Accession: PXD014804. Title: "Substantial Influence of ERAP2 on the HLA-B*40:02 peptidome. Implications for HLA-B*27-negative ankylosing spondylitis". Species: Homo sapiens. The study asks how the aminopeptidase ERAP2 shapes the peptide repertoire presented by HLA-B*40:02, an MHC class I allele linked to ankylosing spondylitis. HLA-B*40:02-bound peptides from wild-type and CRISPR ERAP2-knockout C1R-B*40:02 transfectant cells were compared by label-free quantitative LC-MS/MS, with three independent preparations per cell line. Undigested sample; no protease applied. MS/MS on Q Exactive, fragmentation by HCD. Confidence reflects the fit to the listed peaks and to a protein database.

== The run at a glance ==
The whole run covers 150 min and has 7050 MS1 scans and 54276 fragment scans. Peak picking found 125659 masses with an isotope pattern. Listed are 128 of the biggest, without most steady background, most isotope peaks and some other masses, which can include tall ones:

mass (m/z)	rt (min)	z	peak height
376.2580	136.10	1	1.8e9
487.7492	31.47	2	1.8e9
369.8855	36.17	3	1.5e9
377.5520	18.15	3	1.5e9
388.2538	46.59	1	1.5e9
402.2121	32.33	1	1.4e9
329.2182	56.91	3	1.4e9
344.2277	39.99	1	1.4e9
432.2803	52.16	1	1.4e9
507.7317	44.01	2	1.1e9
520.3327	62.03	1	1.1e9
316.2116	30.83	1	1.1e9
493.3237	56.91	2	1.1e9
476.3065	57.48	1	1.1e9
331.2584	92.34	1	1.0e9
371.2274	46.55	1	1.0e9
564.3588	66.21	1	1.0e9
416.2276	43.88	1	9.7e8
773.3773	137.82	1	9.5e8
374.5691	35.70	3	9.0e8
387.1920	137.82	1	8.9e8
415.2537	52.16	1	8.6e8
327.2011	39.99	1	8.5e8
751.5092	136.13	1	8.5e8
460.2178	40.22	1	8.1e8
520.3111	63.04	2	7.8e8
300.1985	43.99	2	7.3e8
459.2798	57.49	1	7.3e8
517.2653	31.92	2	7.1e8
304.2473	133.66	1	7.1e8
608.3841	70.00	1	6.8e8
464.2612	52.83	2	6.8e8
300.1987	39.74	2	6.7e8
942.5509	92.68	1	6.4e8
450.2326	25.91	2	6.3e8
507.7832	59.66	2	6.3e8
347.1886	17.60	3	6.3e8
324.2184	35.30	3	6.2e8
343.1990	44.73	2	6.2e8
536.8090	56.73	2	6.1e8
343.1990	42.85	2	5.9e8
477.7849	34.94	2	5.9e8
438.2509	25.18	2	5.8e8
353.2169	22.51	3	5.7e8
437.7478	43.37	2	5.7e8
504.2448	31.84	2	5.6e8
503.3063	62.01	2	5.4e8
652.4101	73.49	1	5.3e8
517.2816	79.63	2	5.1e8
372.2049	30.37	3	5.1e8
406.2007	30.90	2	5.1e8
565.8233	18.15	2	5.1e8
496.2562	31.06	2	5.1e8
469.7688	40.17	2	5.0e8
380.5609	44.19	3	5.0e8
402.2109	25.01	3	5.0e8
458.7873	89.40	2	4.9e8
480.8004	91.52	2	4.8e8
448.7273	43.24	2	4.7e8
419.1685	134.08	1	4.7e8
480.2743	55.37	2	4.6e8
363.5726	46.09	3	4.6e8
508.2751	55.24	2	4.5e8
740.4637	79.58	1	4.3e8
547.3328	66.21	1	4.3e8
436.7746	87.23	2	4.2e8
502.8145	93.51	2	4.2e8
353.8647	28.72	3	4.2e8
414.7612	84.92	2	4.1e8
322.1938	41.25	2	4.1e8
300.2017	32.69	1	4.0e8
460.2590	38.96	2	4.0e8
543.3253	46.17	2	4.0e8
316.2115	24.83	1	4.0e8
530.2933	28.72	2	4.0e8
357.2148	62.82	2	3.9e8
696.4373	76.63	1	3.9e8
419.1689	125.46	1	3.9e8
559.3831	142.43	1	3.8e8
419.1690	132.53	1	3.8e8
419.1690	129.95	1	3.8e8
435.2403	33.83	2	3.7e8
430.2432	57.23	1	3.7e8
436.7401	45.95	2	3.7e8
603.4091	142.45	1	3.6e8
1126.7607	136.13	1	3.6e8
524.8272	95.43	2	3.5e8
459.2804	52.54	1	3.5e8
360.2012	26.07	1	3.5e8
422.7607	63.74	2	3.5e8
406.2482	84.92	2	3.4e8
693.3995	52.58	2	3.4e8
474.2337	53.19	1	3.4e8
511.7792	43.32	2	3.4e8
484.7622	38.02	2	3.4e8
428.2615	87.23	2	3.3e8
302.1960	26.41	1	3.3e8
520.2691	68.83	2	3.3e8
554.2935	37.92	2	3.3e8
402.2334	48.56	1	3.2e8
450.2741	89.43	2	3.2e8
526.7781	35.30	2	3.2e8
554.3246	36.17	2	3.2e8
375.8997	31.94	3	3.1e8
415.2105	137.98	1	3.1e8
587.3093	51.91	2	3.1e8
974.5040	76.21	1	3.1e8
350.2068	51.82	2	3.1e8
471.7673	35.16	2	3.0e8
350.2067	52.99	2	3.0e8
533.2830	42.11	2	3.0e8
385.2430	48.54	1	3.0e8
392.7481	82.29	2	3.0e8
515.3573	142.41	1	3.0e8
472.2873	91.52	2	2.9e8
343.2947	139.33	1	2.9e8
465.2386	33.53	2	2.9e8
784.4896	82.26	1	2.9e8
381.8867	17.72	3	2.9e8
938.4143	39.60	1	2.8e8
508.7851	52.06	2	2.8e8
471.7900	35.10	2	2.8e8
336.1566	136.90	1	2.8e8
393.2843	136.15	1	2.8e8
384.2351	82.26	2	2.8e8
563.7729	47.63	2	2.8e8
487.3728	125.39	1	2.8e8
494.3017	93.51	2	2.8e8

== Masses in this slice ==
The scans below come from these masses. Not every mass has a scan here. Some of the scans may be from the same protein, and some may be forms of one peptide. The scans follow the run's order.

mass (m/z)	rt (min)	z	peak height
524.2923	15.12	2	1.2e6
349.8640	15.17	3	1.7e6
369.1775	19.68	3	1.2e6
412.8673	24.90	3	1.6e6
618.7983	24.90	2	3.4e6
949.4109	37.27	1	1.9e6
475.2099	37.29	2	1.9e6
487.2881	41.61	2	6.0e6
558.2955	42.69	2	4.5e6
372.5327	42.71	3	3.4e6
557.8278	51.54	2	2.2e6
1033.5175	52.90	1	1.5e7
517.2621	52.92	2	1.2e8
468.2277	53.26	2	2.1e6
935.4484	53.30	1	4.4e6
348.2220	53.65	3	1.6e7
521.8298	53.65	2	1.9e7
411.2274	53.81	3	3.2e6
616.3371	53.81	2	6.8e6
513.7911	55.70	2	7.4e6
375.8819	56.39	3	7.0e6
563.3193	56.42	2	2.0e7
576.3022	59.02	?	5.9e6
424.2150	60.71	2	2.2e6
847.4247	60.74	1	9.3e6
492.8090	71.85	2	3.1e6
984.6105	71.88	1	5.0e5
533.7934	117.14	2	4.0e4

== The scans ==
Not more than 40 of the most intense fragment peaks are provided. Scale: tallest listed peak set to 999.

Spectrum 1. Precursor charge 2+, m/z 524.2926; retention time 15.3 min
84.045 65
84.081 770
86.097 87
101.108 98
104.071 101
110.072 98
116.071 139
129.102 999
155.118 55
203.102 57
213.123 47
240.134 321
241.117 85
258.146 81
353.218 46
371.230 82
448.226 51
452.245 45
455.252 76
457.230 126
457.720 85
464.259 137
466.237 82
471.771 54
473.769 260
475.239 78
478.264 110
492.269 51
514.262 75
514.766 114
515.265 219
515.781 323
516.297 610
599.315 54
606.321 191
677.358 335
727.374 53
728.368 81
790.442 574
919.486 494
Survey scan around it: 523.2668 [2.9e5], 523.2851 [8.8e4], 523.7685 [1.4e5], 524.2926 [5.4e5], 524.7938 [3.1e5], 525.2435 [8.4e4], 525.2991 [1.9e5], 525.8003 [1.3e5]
Rank 1: KELAQTTRT
Confidence: 95%
From: T-complex protein 1 subunit theta (CCT8, P50990)
Peaks accounted for:
* 84.081 = immonium K-NH3
* 790.442 = y7
* 919.486 = y8
* 677.358 = y6
* 515.781 = precursor-NH3++
* 240.134 = b2-H2O
* 606.321 = y5
* 478.264 = y4
* 101.108 = a1
* 86.097 = immonium L/I
* 241.117 = b2-NH3
* 371.230 = b3
* 258.146 = b2
* 84.045 = immonium E-H2O
* 213.123 = b4-NH3++
* 353.218 = b3-H2O

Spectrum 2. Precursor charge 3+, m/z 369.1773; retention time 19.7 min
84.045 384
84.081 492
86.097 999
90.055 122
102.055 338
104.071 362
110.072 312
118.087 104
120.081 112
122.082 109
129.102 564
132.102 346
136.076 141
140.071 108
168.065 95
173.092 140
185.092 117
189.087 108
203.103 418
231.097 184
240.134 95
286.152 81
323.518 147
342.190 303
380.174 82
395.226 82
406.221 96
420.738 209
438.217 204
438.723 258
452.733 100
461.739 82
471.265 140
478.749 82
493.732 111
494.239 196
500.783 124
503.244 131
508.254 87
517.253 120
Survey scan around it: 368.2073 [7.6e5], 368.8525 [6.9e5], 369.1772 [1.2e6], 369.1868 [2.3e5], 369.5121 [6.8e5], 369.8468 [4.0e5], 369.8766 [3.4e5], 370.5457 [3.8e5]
Rank 1: TETEKM[Oxidation]THL
Confidence: 90%
From: Proteasome activator complex subunit 4 (PSME4, Q14997)
Peaks accounted for:
* 86.097 = immonium L/I
* 84.081 = immonium K-NH3
* 203.103 = a2
* 84.045 = immonium E-H2O
* 132.102 = y1
* 102.055 = immonium E
* 110.072 = immonium H
* 438.217 = y7++
* 231.097 = b2
* 517.253 = y4
* 493.732 = y8-H2O++
* 406.221 = y7-CH4SO++

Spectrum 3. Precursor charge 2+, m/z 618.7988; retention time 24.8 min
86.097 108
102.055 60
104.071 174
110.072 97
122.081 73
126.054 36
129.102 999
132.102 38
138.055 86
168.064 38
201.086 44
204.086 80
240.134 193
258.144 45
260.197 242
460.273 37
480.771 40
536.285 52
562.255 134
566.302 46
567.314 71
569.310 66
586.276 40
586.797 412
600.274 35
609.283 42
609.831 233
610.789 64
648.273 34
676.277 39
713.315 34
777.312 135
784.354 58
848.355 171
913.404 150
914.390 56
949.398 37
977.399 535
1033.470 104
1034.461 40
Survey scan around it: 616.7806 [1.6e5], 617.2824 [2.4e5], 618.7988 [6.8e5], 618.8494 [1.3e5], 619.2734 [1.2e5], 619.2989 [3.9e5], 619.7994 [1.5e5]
Rank 1: REM[Oxidation]NTEAEKL
Confidence: 99%
From: Protein lin-9 homolog (LIN9, Q5TKA1)
Peaks accounted for:
* 977.399 = b8
* 586.797 = precursor-CH4SO++
* 260.197 = y2
* 848.355 = b7
* 913.404 = b8-CH4SO
* 777.312 = b6
* 86.097 = immonium L/I
* 102.055 = immonium E
* 784.354 = b7-CH4SO
* 132.102 = y1
* 949.398 = a8
* 460.273 = y4
* 713.315 = b6-CH4SO
* 648.273 = b5

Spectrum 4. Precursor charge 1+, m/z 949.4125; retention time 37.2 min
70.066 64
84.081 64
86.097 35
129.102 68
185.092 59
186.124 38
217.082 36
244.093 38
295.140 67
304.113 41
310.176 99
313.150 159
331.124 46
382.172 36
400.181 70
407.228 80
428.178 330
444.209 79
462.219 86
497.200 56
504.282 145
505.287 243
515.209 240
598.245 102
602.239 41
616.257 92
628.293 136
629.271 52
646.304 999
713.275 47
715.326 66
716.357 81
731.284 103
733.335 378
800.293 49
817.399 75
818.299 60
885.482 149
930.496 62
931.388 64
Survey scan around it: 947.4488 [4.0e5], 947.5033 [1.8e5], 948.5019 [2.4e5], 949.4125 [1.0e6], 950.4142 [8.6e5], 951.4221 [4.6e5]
Rank 1: SESPSQDSL
Confidence: 99%
From: Kanadaptin (SLC4A1AP, Q9BWU0)
Peaks accounted for:
* 646.304 = y6
* 733.335 = y7
* 428.178 = internal PSQD
* 515.209 = internal PSQDS
* 313.150 = internal PSQ
* 628.293 = y6-H2O
* 731.284 = b7
* 598.245 = b6-H2O
* 616.257 = b6
* 462.219 = y4
* 444.209 = y4-H2O
* 400.181 = internal SPSQ
* 295.140 = internal PSQ-H2O
* 715.326 = y7-H2O
* 70.066 = immonium P
* 185.092 = internal SP
* 629.271 = y6-NH3
* 713.275 = b7-H2O
* 331.124 = internal SQD
* 304.113 = b3
* 244.093 = internal QD
* 217.082 = b2
* 86.097 = immonium L/I

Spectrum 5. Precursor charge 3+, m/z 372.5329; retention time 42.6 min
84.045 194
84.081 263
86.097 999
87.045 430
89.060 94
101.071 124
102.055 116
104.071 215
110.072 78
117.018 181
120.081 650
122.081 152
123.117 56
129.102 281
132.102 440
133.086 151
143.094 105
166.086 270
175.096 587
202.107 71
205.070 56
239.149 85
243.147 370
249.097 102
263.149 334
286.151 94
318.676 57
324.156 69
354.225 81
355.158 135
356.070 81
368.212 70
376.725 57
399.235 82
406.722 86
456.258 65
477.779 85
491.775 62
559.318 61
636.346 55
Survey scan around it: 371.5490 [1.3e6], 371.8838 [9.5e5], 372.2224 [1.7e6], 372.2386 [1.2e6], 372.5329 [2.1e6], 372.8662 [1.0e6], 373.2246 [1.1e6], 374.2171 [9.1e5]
Rank 1: KEHLQVQSF
Confidence: 90%
From: Alpha-protein kinase 1 (ALPK1, Q96QP1)
Peaks accounted for:
* 86.097 = immonium L/I
* 120.081 = immonium F
* 166.086 = y1
* 84.081 = immonium K-NH3
* 84.045 = immonium E-H2O
* 101.071 = immonium Q
* 102.055 = immonium E
* 110.072 = immonium H
* 368.212 = b6++
* 318.676 = b5++
* 636.346 = b5

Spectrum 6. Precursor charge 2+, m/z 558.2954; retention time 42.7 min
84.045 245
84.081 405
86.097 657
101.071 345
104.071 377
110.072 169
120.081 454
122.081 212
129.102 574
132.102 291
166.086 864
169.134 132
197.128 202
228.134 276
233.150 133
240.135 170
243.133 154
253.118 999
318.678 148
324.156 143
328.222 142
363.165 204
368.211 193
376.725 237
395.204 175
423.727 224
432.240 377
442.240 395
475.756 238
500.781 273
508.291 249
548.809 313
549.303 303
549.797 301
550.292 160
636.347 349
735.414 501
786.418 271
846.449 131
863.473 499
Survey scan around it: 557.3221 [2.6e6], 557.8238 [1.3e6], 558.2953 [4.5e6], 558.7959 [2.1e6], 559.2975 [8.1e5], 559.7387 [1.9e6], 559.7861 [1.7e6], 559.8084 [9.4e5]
Same neutral mass as scan 5, at another charge and at about the same time. Recurring here: scan 5's b5, b5++, b6++ and y1.
Rank 1: KEHLQVQSF
Confidence: 99%
From: Alpha-protein kinase 1 (ALPK1, Q96QP1)
Peaks accounted for:
* 253.118 = y2
* 166.086 = y1
* 86.097 = immonium L/I
* 735.414 = b6
* 863.473 = b7
* 120.081 = immonium F
* 84.081 = immonium K-NH3
* 432.240 = b7++
* 636.347 = b5
* 101.071 = immonium Q
* 228.134 = internal QV
* 508.291 = b4
* 84.045 = immonium E-H2O
* 475.756 = b8++
* 423.727 = b7-NH3++
* 363.165 = y3-H2O
* 368.211 = b6++
* 395.204 = b3
* 240.135 = b2-H2O
* 110.072 = immonium H
* 318.678 = b5++
* 846.449 = b7-NH3

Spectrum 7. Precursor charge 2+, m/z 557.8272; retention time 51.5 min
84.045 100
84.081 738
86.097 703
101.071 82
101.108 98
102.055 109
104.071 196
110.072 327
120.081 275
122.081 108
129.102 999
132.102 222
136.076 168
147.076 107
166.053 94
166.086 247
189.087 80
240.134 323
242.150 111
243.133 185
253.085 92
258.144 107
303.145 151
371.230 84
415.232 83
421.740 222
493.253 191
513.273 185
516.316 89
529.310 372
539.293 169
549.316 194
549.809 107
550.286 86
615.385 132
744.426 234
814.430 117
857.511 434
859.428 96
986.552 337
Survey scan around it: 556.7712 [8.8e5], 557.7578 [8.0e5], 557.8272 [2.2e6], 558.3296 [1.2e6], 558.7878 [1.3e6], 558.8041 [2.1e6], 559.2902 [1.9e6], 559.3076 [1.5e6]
Rank 1: KELEVKQQL
Confidence: 99%
From: Ankyrin repeat domain-containing protein 30A (ANKRD30A, Q9BXX3)
Peaks accounted for:
* 84.081 = immonium K-NH3
* 86.097 = immonium L/I
* 857.511 = y7
* 986.552 = y8
* 240.134 = b2-H2O
* 744.426 = y6
* 132.102 = y1
* 549.316 = precursor-NH3++
* 243.133 = y2-NH3
* 615.385 = y5
* 242.150 = y2-H2O
* 102.055 = immonium E
* 258.144 = b2
* 84.045 = immonium E-H2O
* 101.108 = a1
* 516.316 = y4
* 371.230 = b3
* 101.071 = immonium Q

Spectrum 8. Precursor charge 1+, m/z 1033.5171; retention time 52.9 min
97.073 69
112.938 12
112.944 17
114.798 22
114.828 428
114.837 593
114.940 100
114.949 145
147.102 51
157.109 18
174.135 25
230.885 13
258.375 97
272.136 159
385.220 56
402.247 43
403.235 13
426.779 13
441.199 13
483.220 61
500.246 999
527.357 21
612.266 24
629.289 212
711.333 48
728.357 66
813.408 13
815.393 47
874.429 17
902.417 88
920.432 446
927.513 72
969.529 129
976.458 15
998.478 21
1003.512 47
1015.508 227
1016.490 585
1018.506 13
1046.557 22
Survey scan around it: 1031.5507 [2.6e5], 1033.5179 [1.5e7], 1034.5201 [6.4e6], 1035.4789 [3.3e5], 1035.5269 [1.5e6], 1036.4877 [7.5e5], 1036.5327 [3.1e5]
Rank 1: RDIDEVSSL
Confidence: 99%
From: T-complex protein 1 subunit theta (CCT8, P50990)
Peaks accounted for:
* 500.246 = b4
* 1016.490 = precursor-NH3
* 1015.508 = precursor-H2O
* 629.289 = b5
* 272.136 = b2
* 902.417 = b8
* 728.357 = b6
* 483.220 = b4-NH3
* 385.220 = b3
* 711.333 = b6-NH3
* 815.393 = b7
* 612.266 = b5-NH3
* 874.429 = a8

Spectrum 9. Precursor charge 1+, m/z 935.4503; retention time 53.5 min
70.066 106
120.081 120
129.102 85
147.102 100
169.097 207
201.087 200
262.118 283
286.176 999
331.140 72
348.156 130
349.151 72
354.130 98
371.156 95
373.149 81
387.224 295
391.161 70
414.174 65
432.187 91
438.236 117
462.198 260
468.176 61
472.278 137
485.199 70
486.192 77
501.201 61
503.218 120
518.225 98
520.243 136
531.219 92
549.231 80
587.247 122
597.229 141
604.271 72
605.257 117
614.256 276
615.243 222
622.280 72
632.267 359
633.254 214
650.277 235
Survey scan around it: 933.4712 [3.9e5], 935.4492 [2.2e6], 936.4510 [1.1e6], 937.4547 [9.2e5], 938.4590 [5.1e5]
Rank 1: AEFNSTPAV
Confidence: 99%
From: Nardilysin (NRDC, O43847)
Peaks accounted for:
* 286.176 = y3
* 632.267 = b6-H2O
* 387.224 = y4
* 262.118 = internal FN
* 462.198 = b4
* 650.277 = b6
* 633.254 = b6-NH3
* 169.097 = internal PA
* 201.087 = b2
* 348.156 = b3
* 120.081 = immonium F
* 70.066 = immonium P
* 531.219 = b5-H2O
* 373.149 = internal EFN-H2O
* 549.231 = b5
* 331.140 = internal FNS-H2O
* 622.280 = a6
* 349.151 = internal FNS
* 391.161 = internal EFN

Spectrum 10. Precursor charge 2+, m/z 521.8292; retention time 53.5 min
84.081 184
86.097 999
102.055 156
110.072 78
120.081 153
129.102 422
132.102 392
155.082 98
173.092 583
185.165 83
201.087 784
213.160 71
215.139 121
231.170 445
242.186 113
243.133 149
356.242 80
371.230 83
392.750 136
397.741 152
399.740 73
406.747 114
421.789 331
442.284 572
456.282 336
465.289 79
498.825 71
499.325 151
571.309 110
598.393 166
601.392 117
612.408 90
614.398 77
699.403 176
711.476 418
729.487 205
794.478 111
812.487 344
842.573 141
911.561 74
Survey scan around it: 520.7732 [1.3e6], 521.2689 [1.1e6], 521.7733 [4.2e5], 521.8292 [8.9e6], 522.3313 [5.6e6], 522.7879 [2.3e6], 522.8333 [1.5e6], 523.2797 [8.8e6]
Rank 1: AELKEKIVL
Confidence: 99%
From: Protein Mis18-beta (OIP5, O43482)
Peaks accounted for:
* 86.097 = immonium L/I
* 201.087 = b2
* 173.092 = a2
* 231.170 = y2
* 711.476 = y6-H2O
* 132.102 = y1
* 812.487 = b7
* 456.282 = b8++
* 421.789 = y7++
* 729.487 = y6
* 84.081 = immonium K-NH3
* 699.403 = b6
* 102.055 = immonium E
* 397.741 = b7-H2O++
* 499.325 = internal LKEK
* 243.133 = internal EL
* 842.573 = y7
* 215.139 = internal EL-CO
* 601.392 = y5
* 406.747 = b7++
* 242.186 = internal LK
* 794.478 = b7-H2O
* 571.309 = b5
* 371.230 = internal ELK
* 356.242 = y6-H2O++
* 911.561 = b8
* 213.160 = y2-H2O

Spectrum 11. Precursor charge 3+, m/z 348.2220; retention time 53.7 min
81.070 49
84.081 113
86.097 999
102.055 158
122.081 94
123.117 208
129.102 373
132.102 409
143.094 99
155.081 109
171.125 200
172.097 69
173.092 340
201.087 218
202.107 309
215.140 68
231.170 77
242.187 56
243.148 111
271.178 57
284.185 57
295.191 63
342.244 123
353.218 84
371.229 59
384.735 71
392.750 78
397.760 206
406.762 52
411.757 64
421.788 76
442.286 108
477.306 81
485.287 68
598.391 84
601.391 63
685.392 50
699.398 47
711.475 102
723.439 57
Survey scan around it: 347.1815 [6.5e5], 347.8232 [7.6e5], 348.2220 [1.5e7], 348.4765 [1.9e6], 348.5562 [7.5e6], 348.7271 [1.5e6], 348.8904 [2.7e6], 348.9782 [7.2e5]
Same neutral mass as scan 10, in a different charge state and at about the same time. The peaks in common include that scan's b2, b6, y1, y2, y5 and y7++.
Rank 1: AELKEKIVL
Confidence: 95%
From: Protein Mis18-beta (OIP5, O43482)
Peaks accounted for:
* 86.097 = immonium L/I
* 132.102 = y1
* 173.092 = a2
* 201.087 = b2
* 102.055 = immonium E
* 84.081 = immonium K-NH3
* 711.475 = y6-H2O
* 353.218 = internal ELK-H2O
* 477.306 = y8-H2O++
* 231.170 = y2
* 421.788 = y7++
* 601.391 = y5
* 371.229 = internal ELK
* 242.187 = internal LK
* 699.398 = b6

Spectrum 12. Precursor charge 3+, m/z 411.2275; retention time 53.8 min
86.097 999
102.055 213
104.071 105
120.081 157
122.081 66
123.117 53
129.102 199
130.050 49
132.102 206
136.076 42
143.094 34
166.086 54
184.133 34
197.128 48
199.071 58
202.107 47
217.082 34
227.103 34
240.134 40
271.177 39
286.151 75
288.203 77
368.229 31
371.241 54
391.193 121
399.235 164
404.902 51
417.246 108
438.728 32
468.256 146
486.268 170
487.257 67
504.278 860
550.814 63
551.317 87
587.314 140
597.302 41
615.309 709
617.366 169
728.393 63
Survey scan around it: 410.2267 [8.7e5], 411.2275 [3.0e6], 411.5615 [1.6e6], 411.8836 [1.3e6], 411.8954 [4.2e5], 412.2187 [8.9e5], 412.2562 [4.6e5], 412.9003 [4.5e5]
Rank 1: RELSEISERL
Confidence: 99%
From: Kanadaptin (SLC4A1AP, Q9BWU0)
Peaks accounted for:
* 86.097 = immonium L/I
* 504.278 = y4
* 615.309 = b5
* 102.055 = immonium E
* 132.102 = y1
* 486.268 = b4
* 617.366 = y5
* 399.235 = b3
* 468.256 = b4-H2O
* 587.314 = a5
* 417.246 = y3
* 288.203 = y2
* 286.151 = b2
* 728.393 = b6
* 199.071 = internal SE-H2O
* 371.241 = a3
* 597.302 = b5-H2O
* 271.177 = y2-NH3
* 217.082 = internal SE

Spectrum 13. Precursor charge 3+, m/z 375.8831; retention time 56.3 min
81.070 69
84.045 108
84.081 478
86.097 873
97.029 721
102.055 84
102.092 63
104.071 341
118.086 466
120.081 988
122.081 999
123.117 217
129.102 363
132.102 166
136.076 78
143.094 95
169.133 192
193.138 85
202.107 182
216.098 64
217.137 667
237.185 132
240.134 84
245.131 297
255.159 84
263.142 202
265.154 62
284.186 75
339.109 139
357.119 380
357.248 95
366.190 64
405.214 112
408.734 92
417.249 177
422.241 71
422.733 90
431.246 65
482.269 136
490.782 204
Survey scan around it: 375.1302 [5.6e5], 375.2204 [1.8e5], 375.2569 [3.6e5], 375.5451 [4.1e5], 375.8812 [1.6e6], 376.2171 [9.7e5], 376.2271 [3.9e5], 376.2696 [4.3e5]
Rank 1: KEFKSQLFV
Confidence: 90%
From: Nardilysin (NRDC, O43847)
Peaks accounted for:
* 120.081 = immonium F
* 86.097 = immonium L/I
* 84.081 = immonium K-NH3
* 118.086 = y1
* 405.214 = b3
* 84.045 = immonium E-H2O
* 422.733 = b7-NH3++
* 240.134 = b2-H2O
* 102.055 = immonium E
* 422.241 = b7-H2O++
* 431.246 = b7++
* 366.190 = b6-NH3++
* 265.154 = y2

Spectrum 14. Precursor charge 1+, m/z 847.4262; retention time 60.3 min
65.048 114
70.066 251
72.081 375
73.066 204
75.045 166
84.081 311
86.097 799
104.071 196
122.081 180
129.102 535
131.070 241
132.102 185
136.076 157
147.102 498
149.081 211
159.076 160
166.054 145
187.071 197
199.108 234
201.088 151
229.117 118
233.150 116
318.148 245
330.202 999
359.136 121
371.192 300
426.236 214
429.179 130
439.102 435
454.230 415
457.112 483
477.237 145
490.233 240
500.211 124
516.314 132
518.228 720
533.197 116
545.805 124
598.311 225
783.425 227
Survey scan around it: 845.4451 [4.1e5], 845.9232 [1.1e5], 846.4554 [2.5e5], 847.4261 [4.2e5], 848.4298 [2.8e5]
Rank 1: AELGM[Oxidation]PTL
Confidence: 99%
From: Protein Jade-3 (JADE3, Q92613)
Peaks accounted for:
* 330.202 = y3
* 86.097 = immonium L/I
* 518.228 = b5
* 454.230 = b5-CH4SO
* 371.192 = b4
* 70.066 = immonium P
* 318.148 = internal LGM[Oxidation]
* 490.233 = a5
* 783.425 = precursor-CH4SO
* 132.102 = y1
* 201.088 = b2
* 477.237 = y4
* 233.150 = y2

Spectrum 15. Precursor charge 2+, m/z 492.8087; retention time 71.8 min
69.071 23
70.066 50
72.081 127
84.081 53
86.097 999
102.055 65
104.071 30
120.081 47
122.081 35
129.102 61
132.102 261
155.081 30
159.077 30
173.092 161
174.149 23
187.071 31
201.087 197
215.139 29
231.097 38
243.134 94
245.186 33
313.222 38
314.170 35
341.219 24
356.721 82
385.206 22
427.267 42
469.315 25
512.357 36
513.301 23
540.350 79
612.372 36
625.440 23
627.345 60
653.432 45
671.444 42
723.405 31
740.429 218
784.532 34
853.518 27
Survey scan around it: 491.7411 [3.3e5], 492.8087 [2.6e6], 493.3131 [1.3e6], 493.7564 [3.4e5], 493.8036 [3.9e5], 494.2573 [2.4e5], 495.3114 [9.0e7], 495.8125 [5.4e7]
Rank 1: AEIAKNLIL
Confidence: 99%
From: SUMO-activating enzyme subunit 1 (SAE1, Q9UBE0)
Peaks accounted for:
* 86.097 = immonium L/I
* 132.102 = y1
* 740.429 = b7
* 201.087 = b2
* 173.092 = a2
* 243.134 = internal EI
* 102.055 = immonium E
* 627.345 = b6
* 84.081 = immonium K-NH3
* 427.267 = internal IAKN
* 671.444 = y6
* 313.222 = internal IAK
* 314.170 = b3
* 784.532 = y7
* 245.186 = y2
* 723.405 = b7-NH3
* 215.139 = internal EI-CO
* 853.518 = b8
* 469.315 = internal KNLI
* 341.219 = internal NLI
* 513.301 = b5
* 385.206 = b4

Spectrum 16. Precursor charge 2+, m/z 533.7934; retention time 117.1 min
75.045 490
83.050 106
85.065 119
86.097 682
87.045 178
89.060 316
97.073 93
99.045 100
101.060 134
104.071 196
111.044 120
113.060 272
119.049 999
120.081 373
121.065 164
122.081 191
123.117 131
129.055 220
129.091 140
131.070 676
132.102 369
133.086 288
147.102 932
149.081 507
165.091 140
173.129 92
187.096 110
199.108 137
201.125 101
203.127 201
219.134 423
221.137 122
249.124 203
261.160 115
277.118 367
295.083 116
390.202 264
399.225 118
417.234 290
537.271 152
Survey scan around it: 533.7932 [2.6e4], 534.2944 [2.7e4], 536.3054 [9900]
Rank 1: FEIFLPTSL
Confidence: 99%
From: Proteasome activator complex subunit 4 (PSME4, Q14997)
Peaks accounted for:
* 86.097 = immonium L/I
* 219.134 = y2
* 120.081 = immonium F
* 132.102 = y1
* 277.118 = b2
* 417.234 = y4
* 390.202 = b3
* 249.124 = a2
* 537.271 = b4
* 399.225 = y4-H2O
* 201.125 = y2-H2O

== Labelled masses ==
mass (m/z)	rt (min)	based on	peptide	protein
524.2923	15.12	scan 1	KELAQTTRT	CCT8
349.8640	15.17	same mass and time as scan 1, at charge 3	KELAQTTRT	CCT8
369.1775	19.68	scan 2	TETEKM[Oxidation]THL	PSME4
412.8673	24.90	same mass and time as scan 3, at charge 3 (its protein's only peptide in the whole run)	REM[Oxidation]NTEAEKL	LIN9 (rests on one peptide)
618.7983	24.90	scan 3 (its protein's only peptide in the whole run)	REM[Oxidation]NTEAEKL	LIN9 (rests on one peptide)
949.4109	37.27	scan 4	SESPSQDSL	SLC4A1AP
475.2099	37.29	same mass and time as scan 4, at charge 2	SESPSQDSL	SLC4A1AP
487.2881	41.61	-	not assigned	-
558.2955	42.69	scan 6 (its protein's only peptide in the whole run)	KEHLQVQSF	ALPK1 (rests on one peptide)
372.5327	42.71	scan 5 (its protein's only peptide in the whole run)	KEHLQVQSF	ALPK1 (rests on one peptide)
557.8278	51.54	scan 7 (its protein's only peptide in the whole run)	KELEVKQQL	ANKRD30A (rests on one peptide)
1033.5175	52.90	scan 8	RDIDEVSSL	CCT8
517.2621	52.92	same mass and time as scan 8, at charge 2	RDIDEVSSL	CCT8
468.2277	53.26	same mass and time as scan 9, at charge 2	AEFNSTPAV	NRDC
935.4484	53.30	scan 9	AEFNSTPAV	NRDC
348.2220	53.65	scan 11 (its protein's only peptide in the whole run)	AELKEKIVL	OIP5 (rests on one peptide)
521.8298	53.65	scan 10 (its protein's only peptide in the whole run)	AELKEKIVL	OIP5 (rests on one peptide)
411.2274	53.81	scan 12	RELSEISERL	SLC4A1AP
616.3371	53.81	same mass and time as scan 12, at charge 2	RELSEISERL	SLC4A1AP
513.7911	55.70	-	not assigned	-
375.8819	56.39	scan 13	KEFKSQLFV	NRDC
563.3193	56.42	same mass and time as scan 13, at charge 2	KEFKSQLFV	NRDC
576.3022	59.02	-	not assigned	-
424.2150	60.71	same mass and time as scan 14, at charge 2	AELGM[Oxidation]PTL	JADE3
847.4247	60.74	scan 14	AELGM[Oxidation]PTL	JADE3
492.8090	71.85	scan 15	AEIAKNLIL	SAE1
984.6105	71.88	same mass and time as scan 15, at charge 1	AEIAKNLIL	SAE1
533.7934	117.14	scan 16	FEIFLPTSL	PSME4

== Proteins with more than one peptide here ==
- Scans 1 and 8: 2 peptides of T-complex protein 1 subunit theta (CCT8, P50990). These scans cover residues 37-45 and 155-163 of its 548 residues.
- Scans 2 and 16: 2 peptides of Proteasome activator complex subunit 4 (PSME4, Q14997). These scans cover residues 214-222 and 570-578 of its 1843 residues.
- Scans 4 and 12: 2 peptides of Kanadaptin (SLC4A1AP, Q9BWU0). These scans cover residues 457-466 and 474-482 of its 742 residues.
- Scans 9 and 13: 2 peptides of Nardilysin (NRDC, O43847). These scans cover residues 782-790 and 849-857 of its 1151 residues.